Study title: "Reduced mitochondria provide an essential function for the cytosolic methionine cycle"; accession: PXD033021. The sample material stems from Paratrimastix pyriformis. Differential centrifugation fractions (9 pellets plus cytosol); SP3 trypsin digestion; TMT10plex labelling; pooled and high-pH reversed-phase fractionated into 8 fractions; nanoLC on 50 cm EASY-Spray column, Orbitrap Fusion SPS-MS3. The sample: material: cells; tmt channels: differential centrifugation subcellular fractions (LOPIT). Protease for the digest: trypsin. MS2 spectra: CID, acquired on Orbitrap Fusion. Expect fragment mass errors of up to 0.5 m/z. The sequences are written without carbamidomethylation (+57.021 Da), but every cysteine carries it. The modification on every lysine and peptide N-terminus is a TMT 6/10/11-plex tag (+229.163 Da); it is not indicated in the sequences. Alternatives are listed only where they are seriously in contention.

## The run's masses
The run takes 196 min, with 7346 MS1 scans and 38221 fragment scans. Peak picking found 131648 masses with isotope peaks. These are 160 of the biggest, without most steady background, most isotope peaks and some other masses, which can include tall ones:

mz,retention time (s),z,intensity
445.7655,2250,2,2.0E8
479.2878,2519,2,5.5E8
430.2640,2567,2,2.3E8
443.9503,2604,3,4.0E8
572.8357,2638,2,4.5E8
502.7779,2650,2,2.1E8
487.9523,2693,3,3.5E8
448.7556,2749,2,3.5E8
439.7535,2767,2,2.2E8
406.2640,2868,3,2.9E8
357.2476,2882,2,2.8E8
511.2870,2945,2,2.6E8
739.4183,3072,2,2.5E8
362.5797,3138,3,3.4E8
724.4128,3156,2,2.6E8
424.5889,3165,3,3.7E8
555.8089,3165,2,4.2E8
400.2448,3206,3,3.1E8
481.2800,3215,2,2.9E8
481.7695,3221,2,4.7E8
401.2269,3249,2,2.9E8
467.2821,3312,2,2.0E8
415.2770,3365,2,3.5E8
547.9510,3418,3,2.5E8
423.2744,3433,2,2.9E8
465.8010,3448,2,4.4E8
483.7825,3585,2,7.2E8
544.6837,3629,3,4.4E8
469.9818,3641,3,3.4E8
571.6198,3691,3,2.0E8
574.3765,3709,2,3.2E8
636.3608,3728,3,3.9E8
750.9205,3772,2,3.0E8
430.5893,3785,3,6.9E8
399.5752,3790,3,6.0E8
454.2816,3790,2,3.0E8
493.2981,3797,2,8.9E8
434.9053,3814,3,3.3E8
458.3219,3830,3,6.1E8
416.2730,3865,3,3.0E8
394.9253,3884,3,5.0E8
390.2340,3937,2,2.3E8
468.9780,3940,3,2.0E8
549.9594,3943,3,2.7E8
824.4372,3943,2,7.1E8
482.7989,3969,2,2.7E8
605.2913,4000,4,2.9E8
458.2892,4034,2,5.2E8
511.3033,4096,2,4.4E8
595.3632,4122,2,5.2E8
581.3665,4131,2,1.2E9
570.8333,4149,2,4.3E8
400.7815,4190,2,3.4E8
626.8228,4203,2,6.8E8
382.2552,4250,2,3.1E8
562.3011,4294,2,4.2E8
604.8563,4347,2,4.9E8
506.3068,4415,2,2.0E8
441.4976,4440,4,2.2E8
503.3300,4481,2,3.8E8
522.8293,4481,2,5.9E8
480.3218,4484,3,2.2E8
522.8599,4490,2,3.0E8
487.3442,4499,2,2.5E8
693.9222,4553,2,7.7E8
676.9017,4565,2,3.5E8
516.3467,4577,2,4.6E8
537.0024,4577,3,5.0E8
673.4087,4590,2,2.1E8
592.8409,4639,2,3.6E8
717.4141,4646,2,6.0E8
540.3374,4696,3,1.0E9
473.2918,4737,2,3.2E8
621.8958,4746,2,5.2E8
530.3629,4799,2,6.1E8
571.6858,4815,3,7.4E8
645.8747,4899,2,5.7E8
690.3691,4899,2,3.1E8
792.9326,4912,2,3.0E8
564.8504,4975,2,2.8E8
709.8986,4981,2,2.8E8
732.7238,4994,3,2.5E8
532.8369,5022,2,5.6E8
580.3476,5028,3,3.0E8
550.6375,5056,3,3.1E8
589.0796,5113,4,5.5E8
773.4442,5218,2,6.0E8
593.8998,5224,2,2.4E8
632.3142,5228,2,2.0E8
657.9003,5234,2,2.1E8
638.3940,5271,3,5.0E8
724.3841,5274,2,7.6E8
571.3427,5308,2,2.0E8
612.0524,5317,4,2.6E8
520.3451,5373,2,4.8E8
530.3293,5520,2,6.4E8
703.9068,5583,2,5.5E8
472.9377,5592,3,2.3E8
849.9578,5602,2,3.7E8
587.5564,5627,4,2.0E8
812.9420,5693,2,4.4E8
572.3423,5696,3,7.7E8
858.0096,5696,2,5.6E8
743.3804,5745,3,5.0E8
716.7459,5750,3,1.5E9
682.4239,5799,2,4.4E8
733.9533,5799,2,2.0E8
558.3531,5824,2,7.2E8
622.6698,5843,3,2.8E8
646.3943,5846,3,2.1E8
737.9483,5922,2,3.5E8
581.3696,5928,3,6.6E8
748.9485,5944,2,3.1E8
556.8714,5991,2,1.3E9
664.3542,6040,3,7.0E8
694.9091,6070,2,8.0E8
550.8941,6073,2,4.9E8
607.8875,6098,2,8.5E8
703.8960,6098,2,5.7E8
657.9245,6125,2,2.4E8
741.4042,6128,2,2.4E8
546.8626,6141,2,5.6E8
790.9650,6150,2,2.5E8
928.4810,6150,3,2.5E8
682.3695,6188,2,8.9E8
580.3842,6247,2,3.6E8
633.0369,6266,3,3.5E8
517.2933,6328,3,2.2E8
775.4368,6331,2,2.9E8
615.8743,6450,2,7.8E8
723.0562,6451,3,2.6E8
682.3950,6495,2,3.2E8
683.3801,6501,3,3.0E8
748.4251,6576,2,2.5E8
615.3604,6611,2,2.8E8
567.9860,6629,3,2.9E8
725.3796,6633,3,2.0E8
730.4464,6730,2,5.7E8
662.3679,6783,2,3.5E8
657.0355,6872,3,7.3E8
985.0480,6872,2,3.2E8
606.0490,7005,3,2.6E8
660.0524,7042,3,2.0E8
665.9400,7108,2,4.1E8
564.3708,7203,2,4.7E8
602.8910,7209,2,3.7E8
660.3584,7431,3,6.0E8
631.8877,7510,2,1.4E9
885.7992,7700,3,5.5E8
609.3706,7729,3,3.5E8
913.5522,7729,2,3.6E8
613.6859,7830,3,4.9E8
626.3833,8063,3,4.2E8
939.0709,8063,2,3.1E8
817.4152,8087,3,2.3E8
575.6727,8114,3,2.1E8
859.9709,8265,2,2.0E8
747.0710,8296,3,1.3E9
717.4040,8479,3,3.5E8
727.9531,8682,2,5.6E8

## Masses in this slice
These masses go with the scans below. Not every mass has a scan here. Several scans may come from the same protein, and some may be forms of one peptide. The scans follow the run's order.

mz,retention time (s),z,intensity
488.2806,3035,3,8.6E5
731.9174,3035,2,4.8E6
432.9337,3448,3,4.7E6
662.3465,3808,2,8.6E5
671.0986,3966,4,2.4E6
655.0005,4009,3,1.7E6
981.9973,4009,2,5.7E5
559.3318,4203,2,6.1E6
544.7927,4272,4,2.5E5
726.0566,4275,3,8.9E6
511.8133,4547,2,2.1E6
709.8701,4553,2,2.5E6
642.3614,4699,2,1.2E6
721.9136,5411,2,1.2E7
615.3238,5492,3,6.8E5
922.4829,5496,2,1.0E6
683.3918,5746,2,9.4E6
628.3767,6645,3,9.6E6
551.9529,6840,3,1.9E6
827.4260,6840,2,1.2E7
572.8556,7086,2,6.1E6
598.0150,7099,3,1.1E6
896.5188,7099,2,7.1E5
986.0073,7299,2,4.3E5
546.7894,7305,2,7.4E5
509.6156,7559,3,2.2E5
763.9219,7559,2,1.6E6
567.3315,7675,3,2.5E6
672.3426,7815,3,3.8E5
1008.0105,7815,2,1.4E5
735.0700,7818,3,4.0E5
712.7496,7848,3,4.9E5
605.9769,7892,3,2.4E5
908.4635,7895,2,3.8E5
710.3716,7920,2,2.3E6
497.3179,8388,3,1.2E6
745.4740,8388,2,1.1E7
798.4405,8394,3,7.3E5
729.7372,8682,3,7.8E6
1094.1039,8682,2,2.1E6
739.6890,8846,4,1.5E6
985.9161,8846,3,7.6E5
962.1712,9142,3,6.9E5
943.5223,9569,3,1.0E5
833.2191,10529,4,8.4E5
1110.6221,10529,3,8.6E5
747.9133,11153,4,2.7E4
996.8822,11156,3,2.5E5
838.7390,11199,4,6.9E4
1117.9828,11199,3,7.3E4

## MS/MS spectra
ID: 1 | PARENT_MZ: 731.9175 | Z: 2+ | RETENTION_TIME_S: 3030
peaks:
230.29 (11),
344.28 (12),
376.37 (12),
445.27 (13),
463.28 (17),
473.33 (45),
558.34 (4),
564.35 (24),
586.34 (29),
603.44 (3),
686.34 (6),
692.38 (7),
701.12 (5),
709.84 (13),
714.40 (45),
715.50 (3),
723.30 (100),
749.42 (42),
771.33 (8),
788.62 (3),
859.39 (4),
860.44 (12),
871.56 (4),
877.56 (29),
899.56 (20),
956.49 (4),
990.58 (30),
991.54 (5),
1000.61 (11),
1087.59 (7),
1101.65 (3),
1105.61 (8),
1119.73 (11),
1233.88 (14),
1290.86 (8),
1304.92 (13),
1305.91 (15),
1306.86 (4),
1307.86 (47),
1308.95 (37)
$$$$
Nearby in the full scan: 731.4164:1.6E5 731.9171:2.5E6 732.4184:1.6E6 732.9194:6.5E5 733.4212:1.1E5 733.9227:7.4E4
Explained peaks: {"376.37": "y1", "463.28": "y2", "564.35": "y3", "692.38": "y4", "749.42": "y5", "877.56": "y6", "990.58": "y7", "1119.73": "y8", "344.28": "b1", "473.33": "b2", "586.34": "b3", "714.40": "b4", "771.33": "b5", "899.56": "b6", "1000.61": "b7", "1087.59": "b8", "859.39": "y6-18", "860.44": "y6-17", "1101.65": "y8-18", "445.27": "a2", "558.34": "a3", "686.34": "a4", "871.56": "a6", "723.30": "p-18^2", "715.50": "b4 M+1", "991.54": "y7 M+1"}
Putative peptide: NELQGQTSK (0.99)
Protein: BAR domain (PAPYR_4423, A0ABQ8UKC2)

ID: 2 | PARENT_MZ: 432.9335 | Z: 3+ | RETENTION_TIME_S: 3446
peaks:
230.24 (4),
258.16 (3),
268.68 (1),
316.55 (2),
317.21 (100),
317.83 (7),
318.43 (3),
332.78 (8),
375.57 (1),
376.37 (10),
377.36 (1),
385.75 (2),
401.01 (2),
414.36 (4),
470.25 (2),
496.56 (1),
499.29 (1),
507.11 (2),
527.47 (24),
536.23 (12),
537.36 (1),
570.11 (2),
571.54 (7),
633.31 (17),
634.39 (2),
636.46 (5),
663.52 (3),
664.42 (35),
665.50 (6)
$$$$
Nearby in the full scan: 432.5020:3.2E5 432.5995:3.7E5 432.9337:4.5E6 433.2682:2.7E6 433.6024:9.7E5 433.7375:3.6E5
Explained peaks: {"376.37": "y1", "536.23": "y2", "633.31": "y3", "317.21": "y3^2", "414.36": "b2", "527.47": "b3", "664.42": "b4", "332.78": "b4^2", "377.36": "y1 M+1", "537.36": "y2 M+1", "634.39": "y3 M+1", "665.50": "b4 M+1"}
Putative peptide: ALIHPCK (0.99)
Protein: HECT E3 ubiquitin ligase (PAPYR_11101, A0ABQ8U8Q8)

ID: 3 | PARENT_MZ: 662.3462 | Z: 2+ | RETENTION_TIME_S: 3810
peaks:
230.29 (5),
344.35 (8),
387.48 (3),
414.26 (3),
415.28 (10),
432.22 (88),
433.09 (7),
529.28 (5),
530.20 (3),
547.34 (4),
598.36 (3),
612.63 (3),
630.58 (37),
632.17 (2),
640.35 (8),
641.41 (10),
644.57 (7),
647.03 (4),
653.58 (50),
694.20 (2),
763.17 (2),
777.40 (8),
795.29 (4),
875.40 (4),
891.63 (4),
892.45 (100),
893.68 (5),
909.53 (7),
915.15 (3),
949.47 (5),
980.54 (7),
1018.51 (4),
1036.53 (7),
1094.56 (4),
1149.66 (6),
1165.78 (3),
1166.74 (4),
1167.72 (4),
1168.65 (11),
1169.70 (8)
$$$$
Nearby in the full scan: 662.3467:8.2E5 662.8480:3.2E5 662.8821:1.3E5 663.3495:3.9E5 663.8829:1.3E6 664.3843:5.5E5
Explained peaks: {"432.22": "y4", "547.34": "y5", "795.29": "y7", "909.53": "y8", "980.54": "y9", "344.35": "b1", "415.28": "b2", "630.58": "b4", "777.40": "b5", "892.45": "b6", "949.47": "b7", "1036.53": "b8", "1149.66": "b9", "414.26": "y4-18", "875.40": "b6-17", "1018.51": "b8-18", "653.58": "p-18^2", "433.09": "y4 M+1"}
Putative peptide: NANTFDGSLR (0.99)
Protein: Sister chromatid cohesion protein (PAPYR_11851, A0ABQ8U2Y3)

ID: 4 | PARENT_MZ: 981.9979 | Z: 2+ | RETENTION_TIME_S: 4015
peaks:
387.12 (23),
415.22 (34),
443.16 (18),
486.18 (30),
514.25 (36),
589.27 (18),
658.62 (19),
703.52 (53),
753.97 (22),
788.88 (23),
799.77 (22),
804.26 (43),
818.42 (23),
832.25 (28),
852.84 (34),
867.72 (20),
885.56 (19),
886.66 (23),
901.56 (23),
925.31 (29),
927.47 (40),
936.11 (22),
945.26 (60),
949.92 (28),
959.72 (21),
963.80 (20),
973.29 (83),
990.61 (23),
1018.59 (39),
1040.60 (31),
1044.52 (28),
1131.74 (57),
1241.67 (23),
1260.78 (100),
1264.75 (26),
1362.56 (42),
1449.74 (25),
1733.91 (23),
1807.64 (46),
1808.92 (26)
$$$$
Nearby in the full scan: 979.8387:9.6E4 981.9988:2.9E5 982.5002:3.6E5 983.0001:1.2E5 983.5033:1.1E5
Explained peaks: {"589.27": "y5", "703.52": "y6", "832.25": "y7", "945.26": "y8", "1044.52": "y9", "1362.56": "y12", "1449.74": "y13", "415.22": "b2", "514.25": "b3", "658.62": "b5", "818.42": "b6", "1018.59": "b8", "1131.74": "b9", "1260.78": "b10", "901.56": "b7-18", "387.12": "a2", "486.18": "a3", "990.61": "a8", "973.29": "p-18^2"}
Putative peptide: GQVSGCTVLENNSNVR (0.99)
Protein: HECT E3 ubiquitin ligase (PAPYR_11101, A0ABQ8U8Q8)

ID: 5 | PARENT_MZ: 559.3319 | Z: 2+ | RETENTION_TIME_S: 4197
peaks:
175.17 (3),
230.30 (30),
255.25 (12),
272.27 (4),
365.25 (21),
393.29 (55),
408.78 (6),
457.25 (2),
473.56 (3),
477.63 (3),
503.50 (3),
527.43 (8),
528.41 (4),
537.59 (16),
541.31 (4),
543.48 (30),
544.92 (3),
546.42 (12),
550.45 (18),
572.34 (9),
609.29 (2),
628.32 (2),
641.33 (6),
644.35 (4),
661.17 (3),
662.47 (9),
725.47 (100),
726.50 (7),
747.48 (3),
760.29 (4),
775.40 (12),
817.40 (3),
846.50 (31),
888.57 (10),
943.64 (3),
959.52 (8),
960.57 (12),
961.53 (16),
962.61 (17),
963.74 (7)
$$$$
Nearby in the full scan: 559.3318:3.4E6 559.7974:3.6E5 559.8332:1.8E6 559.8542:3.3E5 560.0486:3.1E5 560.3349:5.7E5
Explained peaks: {"175.17": "y1", "272.27": "y2", "628.32": "y6", "725.47": "y7", "393.29": "b1", "662.47": "b4", "775.40": "b5", "846.50": "b6", "943.64": "b7", "255.25": "y2-17", "543.48": "b3-18", "644.35": "b4-18", "365.25": "a1", "747.48": "a5", "550.45": "p-18^2", "726.50": "y7 M+1"}
Putative peptide: YPATLAPR (0.99)
Protein: Sister chromatid cohesion protein (PAPYR_11851, A0ABQ8U2Y3)

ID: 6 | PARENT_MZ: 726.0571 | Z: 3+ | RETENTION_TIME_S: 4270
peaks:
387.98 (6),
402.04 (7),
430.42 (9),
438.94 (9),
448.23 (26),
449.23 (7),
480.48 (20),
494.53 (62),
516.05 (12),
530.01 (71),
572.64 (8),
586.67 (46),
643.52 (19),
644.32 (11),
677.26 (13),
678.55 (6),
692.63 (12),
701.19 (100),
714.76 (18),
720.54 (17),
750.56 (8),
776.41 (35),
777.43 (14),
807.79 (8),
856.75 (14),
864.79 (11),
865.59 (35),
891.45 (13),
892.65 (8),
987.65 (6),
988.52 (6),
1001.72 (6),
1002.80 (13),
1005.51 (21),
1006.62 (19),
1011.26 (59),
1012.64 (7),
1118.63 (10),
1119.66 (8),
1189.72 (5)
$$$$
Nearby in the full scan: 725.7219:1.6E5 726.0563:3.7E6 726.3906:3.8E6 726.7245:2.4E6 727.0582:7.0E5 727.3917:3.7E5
Explained peaks: {"448.23": "y3", "677.26": "y5", "776.41": "y6", "891.45": "y7", "1005.51": "y8", "1118.63": "y9", "1189.72": "y10", "402.04": "b4^2", "430.42": "b5^2", "987.65": "b6", "494.53": "b6^2", "530.01": "b7^2", "586.67": "b8^2", "643.52": "b9^2", "701.19": "b10^2", "750.56": "b11^2", "807.79": "b12^2", "1001.72": "b15^2", "988.52": "y8-17", "449.23": "y3 M+1", "777.43": "y6 M+1", "892.65": "y7 M+1", "1119.66": "y9 M+1"}
Putative peptide: KGSAGQALNDVNDCIR (0.99)
Protein: HECT E3 ubiquitin ligase (PAPYR_11101, A0ABQ8U8Q8)

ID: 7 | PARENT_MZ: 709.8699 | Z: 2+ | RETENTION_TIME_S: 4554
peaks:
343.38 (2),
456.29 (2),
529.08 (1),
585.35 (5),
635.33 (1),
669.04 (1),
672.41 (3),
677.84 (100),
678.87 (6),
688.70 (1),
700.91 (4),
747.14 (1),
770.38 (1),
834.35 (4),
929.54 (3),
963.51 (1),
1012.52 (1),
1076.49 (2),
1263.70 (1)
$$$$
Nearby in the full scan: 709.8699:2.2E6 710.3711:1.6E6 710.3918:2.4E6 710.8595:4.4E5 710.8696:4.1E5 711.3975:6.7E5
Explained peaks: {"834.35": "y7", "1076.49": "y9", "343.38": "b1", "456.29": "b2", "585.35": "b3", "672.41": "b4", "929.54": "b6", "700.91": "p-18^2"}
Putative peptide: LLESPCPM(+15.99)AR (0.90)
Protein: HECT E3 ubiquitin ligase (PAPYR_11101, A0ABQ8U8Q8)

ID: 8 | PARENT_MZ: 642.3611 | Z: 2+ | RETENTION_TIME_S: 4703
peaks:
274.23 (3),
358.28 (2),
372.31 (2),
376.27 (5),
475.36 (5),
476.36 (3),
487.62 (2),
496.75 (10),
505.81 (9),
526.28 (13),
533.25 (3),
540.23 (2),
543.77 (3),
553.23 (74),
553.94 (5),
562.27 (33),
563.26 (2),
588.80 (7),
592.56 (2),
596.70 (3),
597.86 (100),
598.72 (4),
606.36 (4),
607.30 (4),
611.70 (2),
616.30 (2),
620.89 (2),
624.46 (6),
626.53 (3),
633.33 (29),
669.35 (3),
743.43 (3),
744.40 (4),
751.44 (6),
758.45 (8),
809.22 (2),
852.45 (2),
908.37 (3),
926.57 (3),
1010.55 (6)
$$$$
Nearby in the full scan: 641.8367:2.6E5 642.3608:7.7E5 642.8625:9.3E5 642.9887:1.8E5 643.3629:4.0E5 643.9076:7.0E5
Explained peaks: {"274.23": "y3", "533.25": "y6", "758.45": "y8", "926.57": "y10", "358.28": "b2", "526.28": "b4", "751.44": "b6", "852.45": "b7", "1010.55": "b9", "606.36": "b5-17", "633.33": "p-18^2"}
Putative peptide: GAPAPQTGTLAA (0.85)
Protein: HECT E3 ubiquitin ligase (PAPYR_11101, A0ABQ8U8Q8)

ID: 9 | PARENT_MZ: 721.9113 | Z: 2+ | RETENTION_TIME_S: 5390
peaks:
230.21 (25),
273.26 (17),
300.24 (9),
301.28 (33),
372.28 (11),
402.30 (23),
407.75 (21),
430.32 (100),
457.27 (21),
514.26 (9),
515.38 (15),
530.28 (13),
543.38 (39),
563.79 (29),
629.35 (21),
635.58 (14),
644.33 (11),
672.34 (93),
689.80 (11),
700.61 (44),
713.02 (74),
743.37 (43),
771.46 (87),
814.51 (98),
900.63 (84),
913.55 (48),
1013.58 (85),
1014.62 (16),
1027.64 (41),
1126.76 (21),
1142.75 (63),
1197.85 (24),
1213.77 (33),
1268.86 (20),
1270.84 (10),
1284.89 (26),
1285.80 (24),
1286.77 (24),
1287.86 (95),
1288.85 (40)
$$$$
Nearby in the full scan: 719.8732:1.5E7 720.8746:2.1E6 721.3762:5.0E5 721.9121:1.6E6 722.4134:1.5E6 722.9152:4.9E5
Explained peaks: {"530.28": "y5", "629.35": "y6", "700.61": "y7", "771.46": "y8", "900.63": "y9", "1013.58": "y10", "1142.75": "y11", "301.28": "b1", "430.32": "b2", "543.38": "b3", "672.34": "b4", "743.37": "b5", "814.51": "b6", "913.55": "b7", "1027.64": "b8", "1126.76": "b9", "1197.85": "b10", "1268.86": "b11", "300.24": "y3-17", "273.26": "a1", "402.30": "a2", "515.38": "a3", "644.33": "a4", "713.02": "p-18^2", "1014.62": "y10 M+1"}
Putative peptide: AEIEAAVNVAAR (0.99)
Protein: HECT E3 ubiquitin ligase (PAPYR_11101, A0ABQ8U8Q8)

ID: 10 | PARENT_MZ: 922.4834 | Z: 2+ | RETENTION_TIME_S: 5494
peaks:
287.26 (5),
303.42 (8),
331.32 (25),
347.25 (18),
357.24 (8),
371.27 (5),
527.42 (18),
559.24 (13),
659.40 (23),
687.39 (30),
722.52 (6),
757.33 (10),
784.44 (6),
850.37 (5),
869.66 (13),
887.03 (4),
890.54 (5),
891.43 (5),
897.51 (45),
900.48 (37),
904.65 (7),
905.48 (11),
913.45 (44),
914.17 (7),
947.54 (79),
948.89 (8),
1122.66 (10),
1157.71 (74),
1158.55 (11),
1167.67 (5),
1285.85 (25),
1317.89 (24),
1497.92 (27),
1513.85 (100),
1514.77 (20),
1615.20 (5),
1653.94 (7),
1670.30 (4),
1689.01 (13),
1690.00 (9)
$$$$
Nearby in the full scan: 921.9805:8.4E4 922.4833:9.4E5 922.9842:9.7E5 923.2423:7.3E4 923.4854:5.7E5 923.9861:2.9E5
Explained peaks: {"347.25": "y3", "559.24": "y5", "722.52": "y6", "850.37": "y8", "947.54": "y9", "1157.71": "y11", "1317.89": "y12", "1513.85": "y14", "757.33": "y14^2", "331.32": "b1", "527.42": "b3", "687.39": "b4", "784.44": "b5", "897.51": "b6", "1122.66": "b9", "1285.85": "b10", "1497.92": "b12", "303.42": "a1", "869.66": "a6", "659.40": "a4 or y12^2", "913.45": "p-18^2", "1158.55": "y11 M+1", "1514.77": "y14 M+1"}
Putative peptide: TPVCPIPGAYPDTAR (0.99)
Protein: HECT E3 ubiquitin ligase (PAPYR_11101, A0ABQ8U8Q8)

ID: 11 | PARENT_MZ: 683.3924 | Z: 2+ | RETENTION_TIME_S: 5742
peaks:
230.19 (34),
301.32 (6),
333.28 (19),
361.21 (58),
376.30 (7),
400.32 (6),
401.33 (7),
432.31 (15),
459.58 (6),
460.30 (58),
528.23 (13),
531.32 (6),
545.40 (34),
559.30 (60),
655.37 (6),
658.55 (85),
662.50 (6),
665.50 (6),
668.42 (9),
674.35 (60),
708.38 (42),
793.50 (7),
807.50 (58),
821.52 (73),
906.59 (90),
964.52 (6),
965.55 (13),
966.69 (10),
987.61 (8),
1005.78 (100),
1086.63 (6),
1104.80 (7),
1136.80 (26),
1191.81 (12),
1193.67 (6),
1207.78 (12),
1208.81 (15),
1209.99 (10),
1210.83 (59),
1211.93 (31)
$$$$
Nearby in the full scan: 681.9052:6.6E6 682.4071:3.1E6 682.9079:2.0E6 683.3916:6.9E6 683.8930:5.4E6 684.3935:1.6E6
Explained peaks: {"545.40": "y5", "708.38": "y6", "807.50": "y7", "906.59": "y8", "1005.78": "y9", "460.30": "b2", "559.30": "b3", "658.55": "b4", "821.52": "b5", "1104.80": "b8", "1191.81": "b9", "528.23": "y5-17", "1086.63": "b8-18", "333.28": "a1", "432.31": "a2", "531.32": "a3", "793.50": "a5", "361.21": "y3 or b1", "674.35": "p-18^2"}
Putative peptide: MVVVYPSVSR (0.99)
Protein: HECT E3 ubiquitin ligase (PAPYR_11101, A0ABQ8U8Q8)

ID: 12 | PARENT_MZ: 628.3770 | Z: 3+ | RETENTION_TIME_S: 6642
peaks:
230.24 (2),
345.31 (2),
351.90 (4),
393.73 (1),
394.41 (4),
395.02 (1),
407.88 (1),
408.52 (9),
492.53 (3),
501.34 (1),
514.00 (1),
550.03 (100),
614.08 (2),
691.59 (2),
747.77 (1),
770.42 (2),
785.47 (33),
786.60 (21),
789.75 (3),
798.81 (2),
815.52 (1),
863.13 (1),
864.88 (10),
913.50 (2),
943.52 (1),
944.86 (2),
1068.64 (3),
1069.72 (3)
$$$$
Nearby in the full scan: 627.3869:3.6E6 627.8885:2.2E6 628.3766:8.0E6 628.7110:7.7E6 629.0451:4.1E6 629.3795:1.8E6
Explained peaks: {"785.47": "y6", "1068.64": "y9", "351.90": "b2^2", "408.52": "b3^2", "492.53": "b5^2", "550.03": "b6^2", "789.75": "b10-18^2", "786.60": "y6 M+1"}
Putative peptide: DKIPADPWLTLR (0.99)
Protein: HECT E3 ubiquitin ligase (PAPYR_11101, A0ABQ8U8Q8)

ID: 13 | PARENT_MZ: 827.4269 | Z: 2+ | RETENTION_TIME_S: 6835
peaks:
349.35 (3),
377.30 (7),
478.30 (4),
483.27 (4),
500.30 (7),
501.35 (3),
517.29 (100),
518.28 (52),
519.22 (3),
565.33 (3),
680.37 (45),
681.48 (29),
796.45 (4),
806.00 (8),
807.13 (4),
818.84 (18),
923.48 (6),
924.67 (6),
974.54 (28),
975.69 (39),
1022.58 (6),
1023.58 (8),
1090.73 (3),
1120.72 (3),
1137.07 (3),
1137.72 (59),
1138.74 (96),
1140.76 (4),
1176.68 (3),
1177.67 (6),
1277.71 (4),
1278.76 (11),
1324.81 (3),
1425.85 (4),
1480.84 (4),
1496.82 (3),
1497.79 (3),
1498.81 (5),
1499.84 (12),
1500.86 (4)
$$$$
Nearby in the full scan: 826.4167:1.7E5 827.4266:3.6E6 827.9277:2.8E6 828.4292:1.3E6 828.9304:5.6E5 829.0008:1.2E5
Explained peaks: {"517.29": "y4", "974.54": "y9", "1176.68": "y11", "1277.71": "y12", "377.30": "b1", "478.30": "b2", "565.33": "b3", "680.37": "b4", "923.48": "b7", "1022.58": "b8", "1137.72": "b9", "500.30": "y4-17", "349.35": "a1", "796.45": "a6"}
Putative peptide: FTSDGSVVDWGVR (0.99)
Protein: HECT E3 ubiquitin ligase (PAPYR_11101, A0ABQ8U8Q8)

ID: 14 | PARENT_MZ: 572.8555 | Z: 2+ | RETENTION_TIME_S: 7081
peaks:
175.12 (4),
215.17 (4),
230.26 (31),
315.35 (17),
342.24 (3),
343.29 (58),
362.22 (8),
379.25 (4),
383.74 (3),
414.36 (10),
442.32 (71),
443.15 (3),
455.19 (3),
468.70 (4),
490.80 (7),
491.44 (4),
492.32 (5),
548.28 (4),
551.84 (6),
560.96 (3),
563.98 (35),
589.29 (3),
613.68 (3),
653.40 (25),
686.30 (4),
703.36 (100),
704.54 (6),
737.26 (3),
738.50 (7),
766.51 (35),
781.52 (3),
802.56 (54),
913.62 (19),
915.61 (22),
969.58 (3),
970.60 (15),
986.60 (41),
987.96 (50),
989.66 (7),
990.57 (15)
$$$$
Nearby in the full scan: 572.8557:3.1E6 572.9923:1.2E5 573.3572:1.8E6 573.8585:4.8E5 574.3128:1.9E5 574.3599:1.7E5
Explained peaks: {"175.12": "y1", "379.25": "y3", "492.32": "y4", "703.36": "y6", "802.56": "y7", "343.29": "b1", "442.32": "b2", "653.40": "b4", "766.51": "b5", "913.62": "b6", "970.60": "b7", "215.17": "y2-17", "362.22": "y3-17", "589.29": "y5-17", "686.30": "y6-17", "315.35": "a1", "414.36": "a2", "738.50": "a5", "563.98": "p-18^2", "443.15": "b2 M+1", "704.54": "y6 M+1"}
Putative peptide: LVPNLFGR (0.99)
Protein: Uncharacterized protein (PAPYR_3431, A0ABQ8UPL8)

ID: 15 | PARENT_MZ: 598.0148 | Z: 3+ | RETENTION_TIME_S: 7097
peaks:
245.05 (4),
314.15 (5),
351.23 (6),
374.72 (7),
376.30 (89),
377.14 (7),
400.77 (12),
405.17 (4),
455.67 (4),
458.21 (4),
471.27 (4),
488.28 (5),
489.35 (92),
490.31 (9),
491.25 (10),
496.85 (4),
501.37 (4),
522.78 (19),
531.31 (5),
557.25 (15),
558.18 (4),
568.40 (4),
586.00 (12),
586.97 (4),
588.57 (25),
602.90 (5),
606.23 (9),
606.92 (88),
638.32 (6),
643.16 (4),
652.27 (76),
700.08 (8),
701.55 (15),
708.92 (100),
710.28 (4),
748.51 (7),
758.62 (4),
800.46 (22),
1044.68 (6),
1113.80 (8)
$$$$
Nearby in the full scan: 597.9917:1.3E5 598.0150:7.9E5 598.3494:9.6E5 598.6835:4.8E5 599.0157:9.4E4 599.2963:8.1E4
Explained peaks: {"376.30": "y1", "489.35": "y2", "588.57": "y3", "748.51": "y4", "374.72": "y4^2", "496.85": "y6^2", "501.37": "b3", "701.55": "b5", "800.46": "b6", "400.77": "b6^2", "1044.68": "b8", "522.78": "b8^2", "602.90": "b9^2", "652.27": "b10^2", "708.92": "b11^2", "700.08": "b11-18^2", "377.14": "y1 M+1", "490.31": "y2 M+1"}
Putative peptide: SLATVVDECVLK (0.99)
Protein: HECT E3 ubiquitin ligase (PAPYR_11101, A0ABQ8U8Q8)

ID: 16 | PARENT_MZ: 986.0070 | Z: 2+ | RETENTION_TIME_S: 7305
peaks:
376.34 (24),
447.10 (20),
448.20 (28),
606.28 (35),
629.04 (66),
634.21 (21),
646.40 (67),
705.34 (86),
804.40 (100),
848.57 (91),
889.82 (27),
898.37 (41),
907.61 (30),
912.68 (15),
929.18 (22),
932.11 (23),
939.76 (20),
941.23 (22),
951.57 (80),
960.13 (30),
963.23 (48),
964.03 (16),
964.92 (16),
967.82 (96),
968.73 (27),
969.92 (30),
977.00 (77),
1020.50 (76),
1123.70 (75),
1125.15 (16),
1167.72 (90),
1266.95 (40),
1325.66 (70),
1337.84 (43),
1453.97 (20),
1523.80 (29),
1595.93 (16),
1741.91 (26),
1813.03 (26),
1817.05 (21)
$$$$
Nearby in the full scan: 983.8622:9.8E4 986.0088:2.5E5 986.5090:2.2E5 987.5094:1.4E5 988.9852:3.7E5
Explained peaks: {"376.34": "y1", "447.10": "y2", "646.40": "y4", "848.57": "y6", "963.23": "y7", "1020.50": "y8", "1167.72": "y9", "1266.95": "y10", "1337.84": "y11", "1523.80": "y12", "448.20": "b2", "705.34": "b4", "804.40": "b5", "951.57": "b6", "1123.70": "b8", "1325.66": "b10", "1453.97": "b11", "1595.93": "b13", "606.28": "a3", "634.21": "b3 or y10^2", "977.00": "p-18^2", "964.03": "y7 M+1"}
Putative peptide: SMWAVFGDSDQAAK (0.99)
Protein: C2H2-type zinc finger transcription factor (PAPYR_2400, A0ABQ8US40)

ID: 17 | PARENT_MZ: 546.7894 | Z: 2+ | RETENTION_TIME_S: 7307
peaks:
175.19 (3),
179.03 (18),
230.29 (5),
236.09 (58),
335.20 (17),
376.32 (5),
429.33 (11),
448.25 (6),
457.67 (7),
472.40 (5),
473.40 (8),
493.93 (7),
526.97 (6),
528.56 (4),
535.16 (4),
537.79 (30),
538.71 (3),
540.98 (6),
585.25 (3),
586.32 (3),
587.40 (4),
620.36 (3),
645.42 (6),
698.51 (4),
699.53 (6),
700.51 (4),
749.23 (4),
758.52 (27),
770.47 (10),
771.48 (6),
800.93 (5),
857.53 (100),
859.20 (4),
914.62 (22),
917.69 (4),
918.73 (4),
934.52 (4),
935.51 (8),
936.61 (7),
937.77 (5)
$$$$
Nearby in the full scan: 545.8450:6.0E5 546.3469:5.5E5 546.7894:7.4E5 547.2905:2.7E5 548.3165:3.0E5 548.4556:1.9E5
Explained peaks: {"179.03": "y1", "236.09": "y2", "335.20": "y3", "448.25": "y4", "645.42": "b4", "758.52": "b5", "857.53": "b6", "914.62": "b7", "537.79": "p-18^2"}
Putative peptide: WAGTLVGC (0.95)
Protein: Uncharacterized protein (PAPYR_3431, A0ABQ8UPL8)

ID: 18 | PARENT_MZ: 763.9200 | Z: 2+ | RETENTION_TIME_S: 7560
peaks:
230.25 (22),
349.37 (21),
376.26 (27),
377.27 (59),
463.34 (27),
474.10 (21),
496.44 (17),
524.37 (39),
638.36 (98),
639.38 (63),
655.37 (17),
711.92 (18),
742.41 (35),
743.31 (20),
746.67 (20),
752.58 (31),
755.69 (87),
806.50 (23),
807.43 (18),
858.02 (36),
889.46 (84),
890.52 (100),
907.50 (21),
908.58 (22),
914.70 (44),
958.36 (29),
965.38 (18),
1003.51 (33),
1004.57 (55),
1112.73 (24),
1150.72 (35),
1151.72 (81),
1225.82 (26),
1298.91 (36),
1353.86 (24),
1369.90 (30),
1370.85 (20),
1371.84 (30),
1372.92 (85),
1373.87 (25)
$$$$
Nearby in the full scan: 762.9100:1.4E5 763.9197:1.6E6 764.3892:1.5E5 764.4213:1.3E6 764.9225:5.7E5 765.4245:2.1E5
Explained peaks: {"889.46": "y8", "1003.51": "y9", "1150.72": "y10", "377.27": "b1", "524.37": "b2", "638.36": "b3", "806.50": "b5", "907.50": "b6", "890.52": "b6-17", "349.37": "a1", "496.44": "a2"}
Putative peptide: FFNPATGFLQR (0.99)
Protein: HECT E3 ubiquitin ligase (PAPYR_11101, A0ABQ8U8Q8)

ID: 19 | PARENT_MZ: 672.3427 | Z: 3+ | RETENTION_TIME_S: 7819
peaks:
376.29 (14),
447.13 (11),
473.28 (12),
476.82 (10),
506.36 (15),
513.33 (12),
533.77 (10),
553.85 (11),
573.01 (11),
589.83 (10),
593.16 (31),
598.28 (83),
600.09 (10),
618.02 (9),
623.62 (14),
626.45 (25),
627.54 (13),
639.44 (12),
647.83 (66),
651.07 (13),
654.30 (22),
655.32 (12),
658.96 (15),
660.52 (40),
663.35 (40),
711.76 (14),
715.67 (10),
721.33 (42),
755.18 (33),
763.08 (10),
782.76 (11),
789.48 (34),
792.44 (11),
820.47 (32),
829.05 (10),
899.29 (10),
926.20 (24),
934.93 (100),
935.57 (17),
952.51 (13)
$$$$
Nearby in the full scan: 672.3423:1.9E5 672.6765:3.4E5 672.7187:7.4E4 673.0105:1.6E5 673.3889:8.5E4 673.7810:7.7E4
Explained peaks: {"506.36": "y4", "593.16": "y5", "721.33": "y6", "820.47": "y7", "513.33": "b3", "626.45": "b4", "789.48": "b5", "952.51": "b6", "533.77": "b7^2", "598.28": "b8^2", "647.83": "b9^2", "711.76": "b10^2", "755.18": "b11^2", "934.93": "b14^2", "926.20": "b14-18^2", "627.54": "b4 M+1"}
Putative peptide: ALVLYYNEVQSCQAQ (0.99)
Protein: HECT E3 ubiquitin ligase (PAPYR_11101, A0ABQ8U8Q8)

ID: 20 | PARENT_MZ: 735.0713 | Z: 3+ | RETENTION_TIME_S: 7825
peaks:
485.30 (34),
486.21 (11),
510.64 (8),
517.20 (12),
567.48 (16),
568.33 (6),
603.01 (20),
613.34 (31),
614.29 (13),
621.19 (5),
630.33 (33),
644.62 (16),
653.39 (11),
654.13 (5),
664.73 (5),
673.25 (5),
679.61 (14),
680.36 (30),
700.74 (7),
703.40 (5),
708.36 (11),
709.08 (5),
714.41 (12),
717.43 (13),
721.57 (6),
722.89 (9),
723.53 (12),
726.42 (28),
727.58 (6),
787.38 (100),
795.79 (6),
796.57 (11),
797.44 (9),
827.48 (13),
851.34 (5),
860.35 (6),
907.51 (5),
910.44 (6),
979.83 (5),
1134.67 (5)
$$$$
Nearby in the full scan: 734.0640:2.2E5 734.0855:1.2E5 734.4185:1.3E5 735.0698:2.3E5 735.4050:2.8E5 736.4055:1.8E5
Explained peaks: {"485.30": "y5", "613.34": "y6", "726.42": "y7", "827.48": "y8", "907.51": "b6", "567.48": "b8^2", "603.01": "b9^2", "653.39": "b10^2", "708.36": "y7-18", "644.62": "b10-18^2", "486.21": "y5 M+1", "614.29": "y6 M+1", "727.58": "y7 M+1"}
Putative peptide: SM(+15.99)SLNELLATATLQPAAAR (0.90)
Protein: HECT E3 ubiquitin ligase (PAPYR_11101, A0ABQ8U8Q8)

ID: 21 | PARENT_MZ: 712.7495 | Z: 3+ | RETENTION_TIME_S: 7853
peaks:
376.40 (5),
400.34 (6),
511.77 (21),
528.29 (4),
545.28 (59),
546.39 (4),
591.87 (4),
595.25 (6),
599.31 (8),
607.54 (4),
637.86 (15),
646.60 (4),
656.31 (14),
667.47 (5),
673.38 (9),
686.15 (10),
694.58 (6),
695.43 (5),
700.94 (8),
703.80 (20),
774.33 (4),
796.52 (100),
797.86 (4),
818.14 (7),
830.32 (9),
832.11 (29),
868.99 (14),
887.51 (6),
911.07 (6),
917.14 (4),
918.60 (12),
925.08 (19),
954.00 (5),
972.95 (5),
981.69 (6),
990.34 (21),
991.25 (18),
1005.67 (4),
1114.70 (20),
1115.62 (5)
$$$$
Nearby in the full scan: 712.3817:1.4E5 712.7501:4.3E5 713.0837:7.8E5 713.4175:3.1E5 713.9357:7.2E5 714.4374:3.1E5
Explained peaks: {"545.28": "y4", "1114.70": "y9", "868.99": "y16^2", "918.60": "y17^2", "400.34": "b2", "599.31": "b5", "656.31": "b6", "511.77": "b9^2", "673.38": "b12^2", "796.52": "b14^2", "832.11": "b15^2", "925.08": "b16^2", "981.69": "b17^2", "774.33": "y6-17", "887.51": "y7-17", "546.39": "y4 M+1", "1115.62": "y9 M+1"}
Putative peptide: AVAGAGPLRPILMDAWIR (0.99)
Protein: RNA ligase (PAPYR_5071, A0ABQ8UNE4)

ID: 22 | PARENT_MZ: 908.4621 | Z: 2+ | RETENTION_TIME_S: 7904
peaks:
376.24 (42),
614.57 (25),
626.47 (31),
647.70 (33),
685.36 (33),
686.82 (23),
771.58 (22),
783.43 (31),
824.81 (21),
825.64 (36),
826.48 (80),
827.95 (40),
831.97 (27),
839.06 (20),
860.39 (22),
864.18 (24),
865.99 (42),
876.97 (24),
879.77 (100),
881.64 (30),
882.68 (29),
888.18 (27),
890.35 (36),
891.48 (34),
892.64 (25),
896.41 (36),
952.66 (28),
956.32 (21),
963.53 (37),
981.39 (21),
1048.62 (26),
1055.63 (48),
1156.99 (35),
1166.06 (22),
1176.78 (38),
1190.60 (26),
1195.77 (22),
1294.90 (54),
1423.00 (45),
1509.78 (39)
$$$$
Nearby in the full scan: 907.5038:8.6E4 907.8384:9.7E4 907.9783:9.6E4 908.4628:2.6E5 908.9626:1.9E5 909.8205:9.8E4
Explained peaks: {"864.18": "y7", "1190.60": "y9", "626.47": "b4", "952.66": "b6", "1195.77": "b8", "1294.90": "b9", "1423.00": "b10", "1509.78": "b11", "771.58": "b5-18", "1048.62": "b7-18"}
Putative peptide: ALVLYYNEVQSCQ (0.99)
Protein: HECT E3 ubiquitin ligase (PAPYR_11101, A0ABQ8U8Q8)

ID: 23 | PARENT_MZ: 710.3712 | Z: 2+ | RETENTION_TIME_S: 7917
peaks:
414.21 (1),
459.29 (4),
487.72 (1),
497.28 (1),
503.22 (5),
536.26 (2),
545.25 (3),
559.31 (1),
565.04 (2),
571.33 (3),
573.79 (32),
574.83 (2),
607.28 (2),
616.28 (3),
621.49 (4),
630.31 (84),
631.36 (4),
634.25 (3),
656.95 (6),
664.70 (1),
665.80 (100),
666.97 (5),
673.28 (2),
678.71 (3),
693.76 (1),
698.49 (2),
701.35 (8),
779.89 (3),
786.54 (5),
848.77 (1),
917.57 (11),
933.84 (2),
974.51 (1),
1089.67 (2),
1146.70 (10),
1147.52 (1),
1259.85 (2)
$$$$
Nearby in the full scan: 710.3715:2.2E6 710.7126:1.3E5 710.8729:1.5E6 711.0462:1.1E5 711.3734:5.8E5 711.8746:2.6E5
Explained peaks: {"503.22": "y6", "634.25": "y7", "786.54": "b5", "917.57": "b6", "1089.67": "b8", "1146.70": "b9", "616.28": "y7-18", "701.35": "p-18^2", "1147.52": "b9 M+1"}
Putative peptide: ESLNLMGDGLAA (0.90)
Protein: HECT E3 ubiquitin ligase (PAPYR_11101, A0ABQ8U8Q8)

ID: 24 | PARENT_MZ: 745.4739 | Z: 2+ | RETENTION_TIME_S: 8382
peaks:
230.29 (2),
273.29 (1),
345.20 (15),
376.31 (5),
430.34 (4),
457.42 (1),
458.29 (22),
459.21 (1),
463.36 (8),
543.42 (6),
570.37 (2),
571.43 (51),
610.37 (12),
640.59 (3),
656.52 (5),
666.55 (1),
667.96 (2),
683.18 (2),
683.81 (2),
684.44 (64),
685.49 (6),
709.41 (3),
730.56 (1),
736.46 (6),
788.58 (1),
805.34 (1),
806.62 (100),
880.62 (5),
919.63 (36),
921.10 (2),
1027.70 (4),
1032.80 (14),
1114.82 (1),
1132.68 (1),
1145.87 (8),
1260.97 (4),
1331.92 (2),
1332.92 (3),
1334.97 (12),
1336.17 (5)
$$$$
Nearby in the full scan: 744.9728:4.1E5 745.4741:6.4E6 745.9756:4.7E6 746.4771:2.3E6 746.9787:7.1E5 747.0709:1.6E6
Explained peaks: {"376.31": "y1", "463.36": "y2", "610.37": "y3", "709.41": "y4", "806.62": "y5", "919.63": "y6", "1032.80": "y7", "1145.87": "y8", "345.20": "b1", "458.29": "b2", "571.43": "b3", "684.44": "b4", "880.62": "b6", "1027.70": "b7", "666.55": "b4-18", "430.34": "a2", "543.42": "a3", "656.52": "a4", "736.46": "p-18^2", "459.21": "b2 M+1", "685.49": "b4 M+1"}
Putative peptide: DLILPVFSK (0.99)
Protein: HECT E3 ubiquitin ligase (PAPYR_11101, A0ABQ8U8Q8)

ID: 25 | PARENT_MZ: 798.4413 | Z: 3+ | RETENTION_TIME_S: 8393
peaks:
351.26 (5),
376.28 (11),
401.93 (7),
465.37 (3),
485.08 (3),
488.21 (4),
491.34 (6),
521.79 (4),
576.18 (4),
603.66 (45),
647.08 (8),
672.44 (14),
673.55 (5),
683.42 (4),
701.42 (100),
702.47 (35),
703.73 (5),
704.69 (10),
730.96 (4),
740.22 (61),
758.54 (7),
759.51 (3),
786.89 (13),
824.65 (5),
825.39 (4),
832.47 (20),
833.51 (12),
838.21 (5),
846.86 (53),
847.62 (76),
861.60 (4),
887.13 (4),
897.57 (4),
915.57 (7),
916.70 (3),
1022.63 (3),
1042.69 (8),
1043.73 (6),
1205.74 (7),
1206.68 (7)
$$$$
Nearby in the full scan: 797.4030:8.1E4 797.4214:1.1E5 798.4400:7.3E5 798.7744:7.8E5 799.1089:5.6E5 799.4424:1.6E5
Explained peaks: {"376.28": "y1", "491.34": "y2", "701.42": "y4", "351.26": "y4^2", "401.93": "y5^2", "915.57": "y6", "861.60": "y13^2", "672.44": "b4", "832.47": "b5", "1042.69": "b7", "1205.74": "b8", "603.66": "b8^2", "647.08": "b9^2", "704.69": "b10^2", "740.22": "b11^2", "846.86": "b13^2", "683.42": "y4-18", "897.57": "y6-18", "730.96": "b11-18^2", "673.55": "b4 M+1", "702.47": "y4 M+1", "833.51": "b5 M+1", "916.70": "y6 M+1", "1043.73": "b7 M+1"}
Putative peptide: EITVCPLYSDALTPLDK (0.99)
Protein: HECT E3 ubiquitin ligase (PAPYR_11101, A0ABQ8U8Q8)

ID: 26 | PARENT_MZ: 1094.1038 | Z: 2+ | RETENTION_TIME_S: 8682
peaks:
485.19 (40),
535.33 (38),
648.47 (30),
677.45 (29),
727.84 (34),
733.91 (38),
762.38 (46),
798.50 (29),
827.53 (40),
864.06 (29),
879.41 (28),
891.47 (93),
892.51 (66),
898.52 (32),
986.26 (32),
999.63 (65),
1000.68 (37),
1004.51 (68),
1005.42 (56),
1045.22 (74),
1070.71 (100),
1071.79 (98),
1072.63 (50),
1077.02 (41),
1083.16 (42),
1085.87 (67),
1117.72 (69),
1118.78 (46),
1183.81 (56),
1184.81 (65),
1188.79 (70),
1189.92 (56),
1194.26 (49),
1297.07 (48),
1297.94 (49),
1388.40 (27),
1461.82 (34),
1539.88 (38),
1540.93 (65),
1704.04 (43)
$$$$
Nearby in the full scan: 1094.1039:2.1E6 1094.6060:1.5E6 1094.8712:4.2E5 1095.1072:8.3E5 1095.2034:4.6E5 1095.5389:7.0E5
Against scan 20, this peptide measures about 16.00 Da lighter. Recurring here: that scan's y5 and y8. Moved by the same mass: scan 20's b6 to 891.47.
Explained peaks: {"485.19": "y5", "827.53": "y8", "898.52": "y9", "999.63": "y10", "1070.71": "y11", "1183.81": "y12", "1297.07": "y13", "1539.88": "y15", "535.33": "b3", "648.47": "b4", "762.38": "b5", "891.47": "b6", "1004.51": "b7", "1117.72": "b8", "1188.79": "b9", "1461.82": "b12", "892.51": "b6 M+1", "1000.68": "y10 M+1", "1118.78": "b8 M+1", "1189.92": "b9 M+1", "1297.94": "y13 M+1"}
Putative peptide: SMSLNELLATATLQPAAAR (0.99)
Protein: HECT E3 ubiquitin ligase (PAPYR_11101, A0ABQ8U8Q8)

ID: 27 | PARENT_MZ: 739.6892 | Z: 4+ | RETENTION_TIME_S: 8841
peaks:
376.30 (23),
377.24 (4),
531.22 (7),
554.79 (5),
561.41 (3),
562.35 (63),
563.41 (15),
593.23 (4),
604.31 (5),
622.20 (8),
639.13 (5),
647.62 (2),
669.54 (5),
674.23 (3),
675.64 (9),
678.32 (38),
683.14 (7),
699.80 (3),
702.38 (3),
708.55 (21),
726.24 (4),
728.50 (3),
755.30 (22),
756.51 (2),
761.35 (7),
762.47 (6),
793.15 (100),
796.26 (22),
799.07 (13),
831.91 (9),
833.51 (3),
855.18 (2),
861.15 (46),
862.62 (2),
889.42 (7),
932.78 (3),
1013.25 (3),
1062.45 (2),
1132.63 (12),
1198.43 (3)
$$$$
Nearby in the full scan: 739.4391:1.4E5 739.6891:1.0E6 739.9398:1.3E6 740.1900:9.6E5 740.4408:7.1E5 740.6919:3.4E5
Explained peaks: {"376.30": "y1", "562.35": "y2", "675.64": "y3", "833.51": "y5", "796.26": "b12^2", "1062.45": "b17^2", "831.91": "y13^2 or b13^2", "1132.63": "b19-17^2 or b19-18^2", "377.24": "y1 M+1", "563.41": "y2 M+1"}
Putative peptide: AAPKPVIASALIADSCVASLWK (0.99)
Protein: HECT E3 ubiquitin ligase (PAPYR_11101, A0ABQ8U8Q8)

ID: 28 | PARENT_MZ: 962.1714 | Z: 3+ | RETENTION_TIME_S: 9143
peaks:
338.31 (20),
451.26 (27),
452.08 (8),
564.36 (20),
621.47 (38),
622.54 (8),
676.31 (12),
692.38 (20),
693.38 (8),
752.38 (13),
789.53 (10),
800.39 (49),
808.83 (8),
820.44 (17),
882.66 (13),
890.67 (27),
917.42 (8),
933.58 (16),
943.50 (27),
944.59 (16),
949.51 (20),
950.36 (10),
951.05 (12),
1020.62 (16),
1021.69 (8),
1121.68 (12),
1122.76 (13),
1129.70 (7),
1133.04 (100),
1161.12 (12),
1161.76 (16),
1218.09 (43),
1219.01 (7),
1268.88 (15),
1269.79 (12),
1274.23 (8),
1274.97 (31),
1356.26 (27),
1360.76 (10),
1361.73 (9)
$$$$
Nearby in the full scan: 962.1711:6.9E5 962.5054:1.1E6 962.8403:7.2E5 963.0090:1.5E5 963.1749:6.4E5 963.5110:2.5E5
Explained peaks: {"338.31": "y2", "451.26": "y3", "564.36": "y4", "621.47": "y5", "692.38": "y6", "820.44": "y7", "949.51": "y8", "1020.62": "y9", "1121.68": "y10", "676.31": "b4", "789.53": "b5", "1129.70": "b9", "752.38": "b13^2", "808.83": "b14^2", "882.66": "b15^2", "1133.04": "b20^2", "1161.12": "b21^2", "1218.09": "b22^2", "1274.23": "b23^2", "943.50": "b7-18", "800.39": "b14-18^2", "452.08": "y3 M+1", "622.54": "y5 M+1", "693.38": "y6 M+1", "944.59": "b7-18 M+1", "950.36": "y8 M+1", "1021.69": "y9 M+1"}
Putative peptide: APYDITAPASADTLFTAEQAGLLYR (0.99)
Protein: Vacuolar protein sorting-associated protein 8 (PAPYR_3820, A0ABQ8ULM2)

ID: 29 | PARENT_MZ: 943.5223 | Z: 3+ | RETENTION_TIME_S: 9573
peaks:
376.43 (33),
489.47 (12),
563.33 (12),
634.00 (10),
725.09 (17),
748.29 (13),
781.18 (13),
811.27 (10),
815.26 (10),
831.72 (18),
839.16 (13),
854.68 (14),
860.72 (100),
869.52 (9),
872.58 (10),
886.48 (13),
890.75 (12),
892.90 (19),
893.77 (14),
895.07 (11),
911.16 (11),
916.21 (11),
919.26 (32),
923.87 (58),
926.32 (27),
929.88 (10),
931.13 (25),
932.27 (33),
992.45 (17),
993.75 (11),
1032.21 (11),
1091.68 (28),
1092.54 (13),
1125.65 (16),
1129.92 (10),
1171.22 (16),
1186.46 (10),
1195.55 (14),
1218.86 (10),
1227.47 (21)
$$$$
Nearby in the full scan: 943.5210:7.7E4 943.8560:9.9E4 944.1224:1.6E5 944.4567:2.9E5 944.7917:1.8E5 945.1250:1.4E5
Against scan 15, this peptide measures about 1036.52 Da heavier. The peaks in common include that scan's y1, y2 and y4. Moved by the same mass, divided by the ion's charge: scan 15's b6^2 to 919.26 (b18^2 here).
Explained peaks: {"376.43": "y1", "489.47": "y2", "748.29": "y4", "992.45": "y6", "1091.68": "y7", "1195.55": "b11", "634.00": "b12^2", "869.52": "b17^2", "919.26": "b18^2", "725.09": "b14-18^2", "860.72": "b17-18^2", "1032.21": "b20-18^2", "1227.47": "b23^2 or y22-18^2", "1092.54": "y7 M+1"}
Putative peptide: GAPAPQ(+0.98)TGTLAASLATVVDECVLK (0.75)
Protein: HECT E3 ubiquitin ligase (PAPYR_11101, A0ABQ8U8Q8), if the peptide is right

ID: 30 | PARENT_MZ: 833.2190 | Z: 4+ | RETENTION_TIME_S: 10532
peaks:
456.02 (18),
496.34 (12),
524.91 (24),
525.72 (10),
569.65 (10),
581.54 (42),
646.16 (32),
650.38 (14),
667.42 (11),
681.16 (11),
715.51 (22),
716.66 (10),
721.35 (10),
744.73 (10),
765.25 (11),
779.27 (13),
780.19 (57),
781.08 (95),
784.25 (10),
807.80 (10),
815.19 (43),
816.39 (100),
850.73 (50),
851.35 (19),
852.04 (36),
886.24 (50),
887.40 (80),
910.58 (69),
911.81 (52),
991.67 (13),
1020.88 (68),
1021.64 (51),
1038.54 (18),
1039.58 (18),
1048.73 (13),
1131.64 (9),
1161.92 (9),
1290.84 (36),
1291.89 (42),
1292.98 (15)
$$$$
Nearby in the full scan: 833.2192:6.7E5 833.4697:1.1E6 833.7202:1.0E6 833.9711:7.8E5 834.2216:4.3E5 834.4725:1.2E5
Explained peaks: {"910.58": "y9", "456.02": "y9^2", "1038.54": "y11", "569.65": "y12^2", "667.42": "y14^2", "816.39": "y17^2", "851.35": "y18^2", "887.40": "y19^2", "1020.88": "y22^2", "715.51": "b4", "991.67": "b6", "1048.73": "b7", "524.91": "b7^2", "1290.84": "b9", "886.24": "b15^2", "1161.92": "b8 or y25-17^2", "716.66": "b4 M+1"}
Putative peptide: CLLVLYGLEPVAAAAPEPVVGAPSNPLLGGR (0.90)
Protein: HECT E3 ubiquitin ligase (PAPYR_11101, A0ABQ8U8Q8)

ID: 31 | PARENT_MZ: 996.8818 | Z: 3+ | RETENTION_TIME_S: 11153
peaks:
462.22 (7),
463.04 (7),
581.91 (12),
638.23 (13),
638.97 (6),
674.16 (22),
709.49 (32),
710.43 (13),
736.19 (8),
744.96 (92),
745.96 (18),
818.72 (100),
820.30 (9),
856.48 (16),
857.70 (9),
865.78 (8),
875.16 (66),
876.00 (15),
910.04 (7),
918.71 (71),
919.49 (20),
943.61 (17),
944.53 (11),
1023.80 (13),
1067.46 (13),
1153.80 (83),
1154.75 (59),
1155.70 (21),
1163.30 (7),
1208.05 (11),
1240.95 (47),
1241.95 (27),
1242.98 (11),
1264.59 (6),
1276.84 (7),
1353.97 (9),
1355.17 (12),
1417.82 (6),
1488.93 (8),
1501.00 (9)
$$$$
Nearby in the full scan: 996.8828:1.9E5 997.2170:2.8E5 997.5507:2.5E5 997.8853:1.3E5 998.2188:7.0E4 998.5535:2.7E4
Explained peaks: {"462.22": "y4", "856.48": "y8", "943.61": "y9", "1153.80": "y11", "1240.95": "y12", "1353.97": "y13", "1501.00": "y14", "581.91": "b9^2", "674.16": "b11^2", "1417.82": "b12", "709.49": "b12^2", "1488.93": "b13", "744.96": "b13^2", "818.72": "b14^2", "875.16": "b15^2", "918.71": "b16^2", "1023.80": "b18^2", "1067.46": "b19^2", "1208.05": "b22^2", "1264.59": "b23^2", "736.19": "b13-18^2", "1163.30": "b21-18^2", "944.53": "y9 M+1", "1154.75": "y11 M+1", "1241.95": "y12 M+1"}
Putative peptide: ESLNLM(+15.99)GDGLAAAFLSPLSPLALSSLR (0.90)
Protein: HECT E3 ubiquitin ligase (PAPYR_11101, A0ABQ8U8Q8)

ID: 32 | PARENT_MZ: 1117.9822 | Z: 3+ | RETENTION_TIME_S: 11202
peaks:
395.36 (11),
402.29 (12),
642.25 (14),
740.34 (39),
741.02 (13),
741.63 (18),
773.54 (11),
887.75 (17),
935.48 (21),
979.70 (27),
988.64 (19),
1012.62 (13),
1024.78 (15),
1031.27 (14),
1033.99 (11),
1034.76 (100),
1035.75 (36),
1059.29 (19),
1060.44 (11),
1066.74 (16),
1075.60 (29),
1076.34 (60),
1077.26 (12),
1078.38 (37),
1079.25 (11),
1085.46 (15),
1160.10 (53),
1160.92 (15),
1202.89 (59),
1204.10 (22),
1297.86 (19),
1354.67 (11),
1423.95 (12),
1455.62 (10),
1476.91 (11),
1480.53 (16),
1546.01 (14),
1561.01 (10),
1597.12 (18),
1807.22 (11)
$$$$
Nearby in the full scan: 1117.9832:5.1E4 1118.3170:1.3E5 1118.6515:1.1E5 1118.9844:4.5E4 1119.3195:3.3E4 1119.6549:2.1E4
Explained peaks: {"402.29": "y3", "740.34": "y6", "887.75": "y7", "988.64": "y8", "1546.01": "y13", "773.54": "y13^2", "1075.60": "y19^2", "1160.10": "y21^2", "935.48": "b7", "1034.76": "b8", "1202.89": "b10", "1597.12": "b14", "1807.22": "b16", "1066.74": "y19-18^2", "1297.86": "b23-18^2", "1035.75": "b8 M+1"}
Putative peptide: LSVIPPVVPAPPAEPLPLYLATM(+15.99)PLQLNR (0.90)
Protein: HECT E3 ubiquitin ligase (PAPYR_11101, A0ABQ8U8Q8)

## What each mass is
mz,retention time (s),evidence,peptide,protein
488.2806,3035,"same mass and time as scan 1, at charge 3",NELQGQTSK,BAR domain (A0ABQ8UKC2)
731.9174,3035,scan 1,NELQGQTSK,BAR domain (A0ABQ8UKC2)
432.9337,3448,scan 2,ALIHPCK,HECT E3 ubiquitin ligase (A0ABQ8U8Q8)
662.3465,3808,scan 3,NANTFDGSLR,Sister chromatid cohesion protein (A0ABQ8U2Y3)
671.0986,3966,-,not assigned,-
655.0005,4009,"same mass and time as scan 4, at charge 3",GQVSGCTVLENNSNVR,HECT E3 ubiquitin ligase (A0ABQ8U8Q8)
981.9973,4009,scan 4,GQVSGCTVLENNSNVR,HECT E3 ubiquitin ligase (A0ABQ8U8Q8)
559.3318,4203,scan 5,YPATLAPR,Sister chromatid cohesion protein (A0ABQ8U2Y3)
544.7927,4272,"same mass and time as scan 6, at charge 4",KGSAGQALNDVNDCIR,HECT E3 ubiquitin ligase (A0ABQ8U8Q8)
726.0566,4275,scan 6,KGSAGQALNDVNDCIR,HECT E3 ubiquitin ligase (A0ABQ8U8Q8)
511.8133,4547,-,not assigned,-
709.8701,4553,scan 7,LLESPCPM(+15.99)AR,HECT E3 ubiquitin ligase (A0ABQ8U8Q8)
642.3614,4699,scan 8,GAPAPQTGTLAA,HECT E3 ubiquitin ligase (A0ABQ8U8Q8)
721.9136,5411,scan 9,AEIEAAVNVAAR,HECT E3 ubiquitin ligase (A0ABQ8U8Q8)
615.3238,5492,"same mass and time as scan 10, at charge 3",TPVCPIPGAYPDTAR,HECT E3 ubiquitin ligase (A0ABQ8U8Q8)
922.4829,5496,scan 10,TPVCPIPGAYPDTAR,HECT E3 ubiquitin ligase (A0ABQ8U8Q8)
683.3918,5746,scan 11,MVVVYPSVSR,HECT E3 ubiquitin ligase (A0ABQ8U8Q8)
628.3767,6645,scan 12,DKIPADPWLTLR,HECT E3 ubiquitin ligase (A0ABQ8U8Q8)
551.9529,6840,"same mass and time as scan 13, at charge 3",FTSDGSVVDWGVR,HECT E3 ubiquitin ligase (A0ABQ8U8Q8)
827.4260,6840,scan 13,FTSDGSVVDWGVR,HECT E3 ubiquitin ligase (A0ABQ8U8Q8)
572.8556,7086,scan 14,LVPNLFGR,Uncharacterized protein (A0ABQ8UPL8)
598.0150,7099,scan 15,SLATVVDECVLK,HECT E3 ubiquitin ligase (A0ABQ8U8Q8)
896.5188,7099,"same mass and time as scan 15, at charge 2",SLATVVDECVLK,HECT E3 ubiquitin ligase (A0ABQ8U8Q8)
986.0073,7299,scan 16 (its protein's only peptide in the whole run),SMWAVFGDSDQAAK,C2H2-type zinc finger transcription factor (A0ABQ8US40) (rests on one peptide)
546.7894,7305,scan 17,WAGTLVGC,Uncharacterized protein (A0ABQ8UPL8)
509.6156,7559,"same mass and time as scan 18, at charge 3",FFNPATGFLQR,HECT E3 ubiquitin ligase (A0ABQ8U8Q8)
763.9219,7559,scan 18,FFNPATGFLQR,HECT E3 ubiquitin ligase (A0ABQ8U8Q8)
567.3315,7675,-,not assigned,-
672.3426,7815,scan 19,ALVLYYNEVQSCQAQ,HECT E3 ubiquitin ligase (A0ABQ8U8Q8)
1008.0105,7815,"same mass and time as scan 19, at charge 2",ALVLYYNEVQSCQAQ,HECT E3 ubiquitin ligase (A0ABQ8U8Q8)
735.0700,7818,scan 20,SM(+15.99)SLNELLATATLQPAAAR,HECT E3 ubiquitin ligase (A0ABQ8U8Q8)
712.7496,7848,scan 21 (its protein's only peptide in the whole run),AVAGAGPLRPILMDAWIR,RNA ligase (A0ABQ8UNE4) (rests on one peptide)
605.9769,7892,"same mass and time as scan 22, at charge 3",ALVLYYNEVQSCQ,HECT E3 ubiquitin ligase (A0ABQ8U8Q8)
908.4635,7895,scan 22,ALVLYYNEVQSCQ,HECT E3 ubiquitin ligase (A0ABQ8U8Q8)
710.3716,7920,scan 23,ESLNLMGDGLAA,HECT E3 ubiquitin ligase (A0ABQ8U8Q8)
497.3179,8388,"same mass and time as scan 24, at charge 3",DLILPVFSK,HECT E3 ubiquitin ligase (A0ABQ8U8Q8)
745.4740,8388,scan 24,DLILPVFSK,HECT E3 ubiquitin ligase (A0ABQ8U8Q8)
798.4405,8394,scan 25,EITVCPLYSDALTPLDK,HECT E3 ubiquitin ligase (A0ABQ8U8Q8)
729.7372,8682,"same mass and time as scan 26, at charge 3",SMSLNELLATATLQPAAAR,HECT E3 ubiquitin ligase (A0ABQ8U8Q8)
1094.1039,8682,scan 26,SMSLNELLATATLQPAAAR,HECT E3 ubiquitin ligase (A0ABQ8U8Q8)
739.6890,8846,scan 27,AAPKPVIASALIADSCVASLWK,HECT E3 ubiquitin ligase (A0ABQ8U8Q8)
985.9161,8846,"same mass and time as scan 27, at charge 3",AAPKPVIASALIADSCVASLWK,HECT E3 ubiquitin ligase (A0ABQ8U8Q8)
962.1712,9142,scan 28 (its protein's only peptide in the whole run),APYDITAPASADTLFTAEQAGLLYR,Vacuolar protein sorting-associated protein 8 (A0ABQ8ULM2) (rests on one peptide)
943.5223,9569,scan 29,GAPAPQ(+0.98)TGTLAASLATVVDECVLK (uncertain),"HECT E3 ubiquitin ligase (A0ABQ8U8Q8), if the peptide is right"
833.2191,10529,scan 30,CLLVLYGLEPVAAAAPEPVVGAPSNPLLGGR,HECT E3 ubiquitin ligase (A0ABQ8U8Q8)
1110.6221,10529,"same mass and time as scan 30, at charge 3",CLLVLYGLEPVAAAAPEPVVGAPSNPLLGGR,HECT E3 ubiquitin ligase (A0ABQ8U8Q8)
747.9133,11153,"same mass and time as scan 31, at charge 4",ESLNLM(+15.99)GDGLAAAFLSPLSPLALSSLR,HECT E3 ubiquitin ligase (A0ABQ8U8Q8)
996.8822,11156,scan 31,ESLNLM(+15.99)GDGLAAAFLSPLSPLALSSLR,HECT E3 ubiquitin ligase (A0ABQ8U8Q8)
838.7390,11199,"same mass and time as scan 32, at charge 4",LSVIPPVVPAPPAEPLPLYLATM(+15.99)PLQLNR,HECT E3 ubiquitin ligase (A0ABQ8U8Q8)
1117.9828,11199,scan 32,LSVIPPVVPAPPAEPLPLYLATM(+15.99)PLQLNR,HECT E3 ubiquitin ligase (A0ABQ8U8Q8)

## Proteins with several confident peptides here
- Scans 2, 4, 6, 7, 8, 9, 10, 11, 12, 13, 15, 18, 19, 20, 22, 23, 24, 25, 26, 27, 30, 31 and 32: 22 peptides of HECT E3 ubiquitin ligase (PAPYR_11101, A0ABQ8U8Q8). These scans cover residues 193-207, 242-251, 427-481, 889-917, 1202-1223, 1290-1301, 1340-1350, 1658-1677, 1815-1824, 2189-2200, 2260-2293, 2575-2601, 2639-2654, 2672-2680, 2732-2748 and 2853-2868 of its 3582 residues. Scan 29 may belong here too.
- Scans 3 and 5: 2 peptides of Sister chromatid cohesion protein (PAPYR_11851, A0ABQ8U2Y3). These scans cover residues 507-516 and 2407-2414 of its 2592 residues.
- Scans 14 and 17: 2 peptides of Uncharacterized protein (PAPYR_3431, A0ABQ8UPL8). These scans cover residues 256-263 and 296-303 of its 516 residues.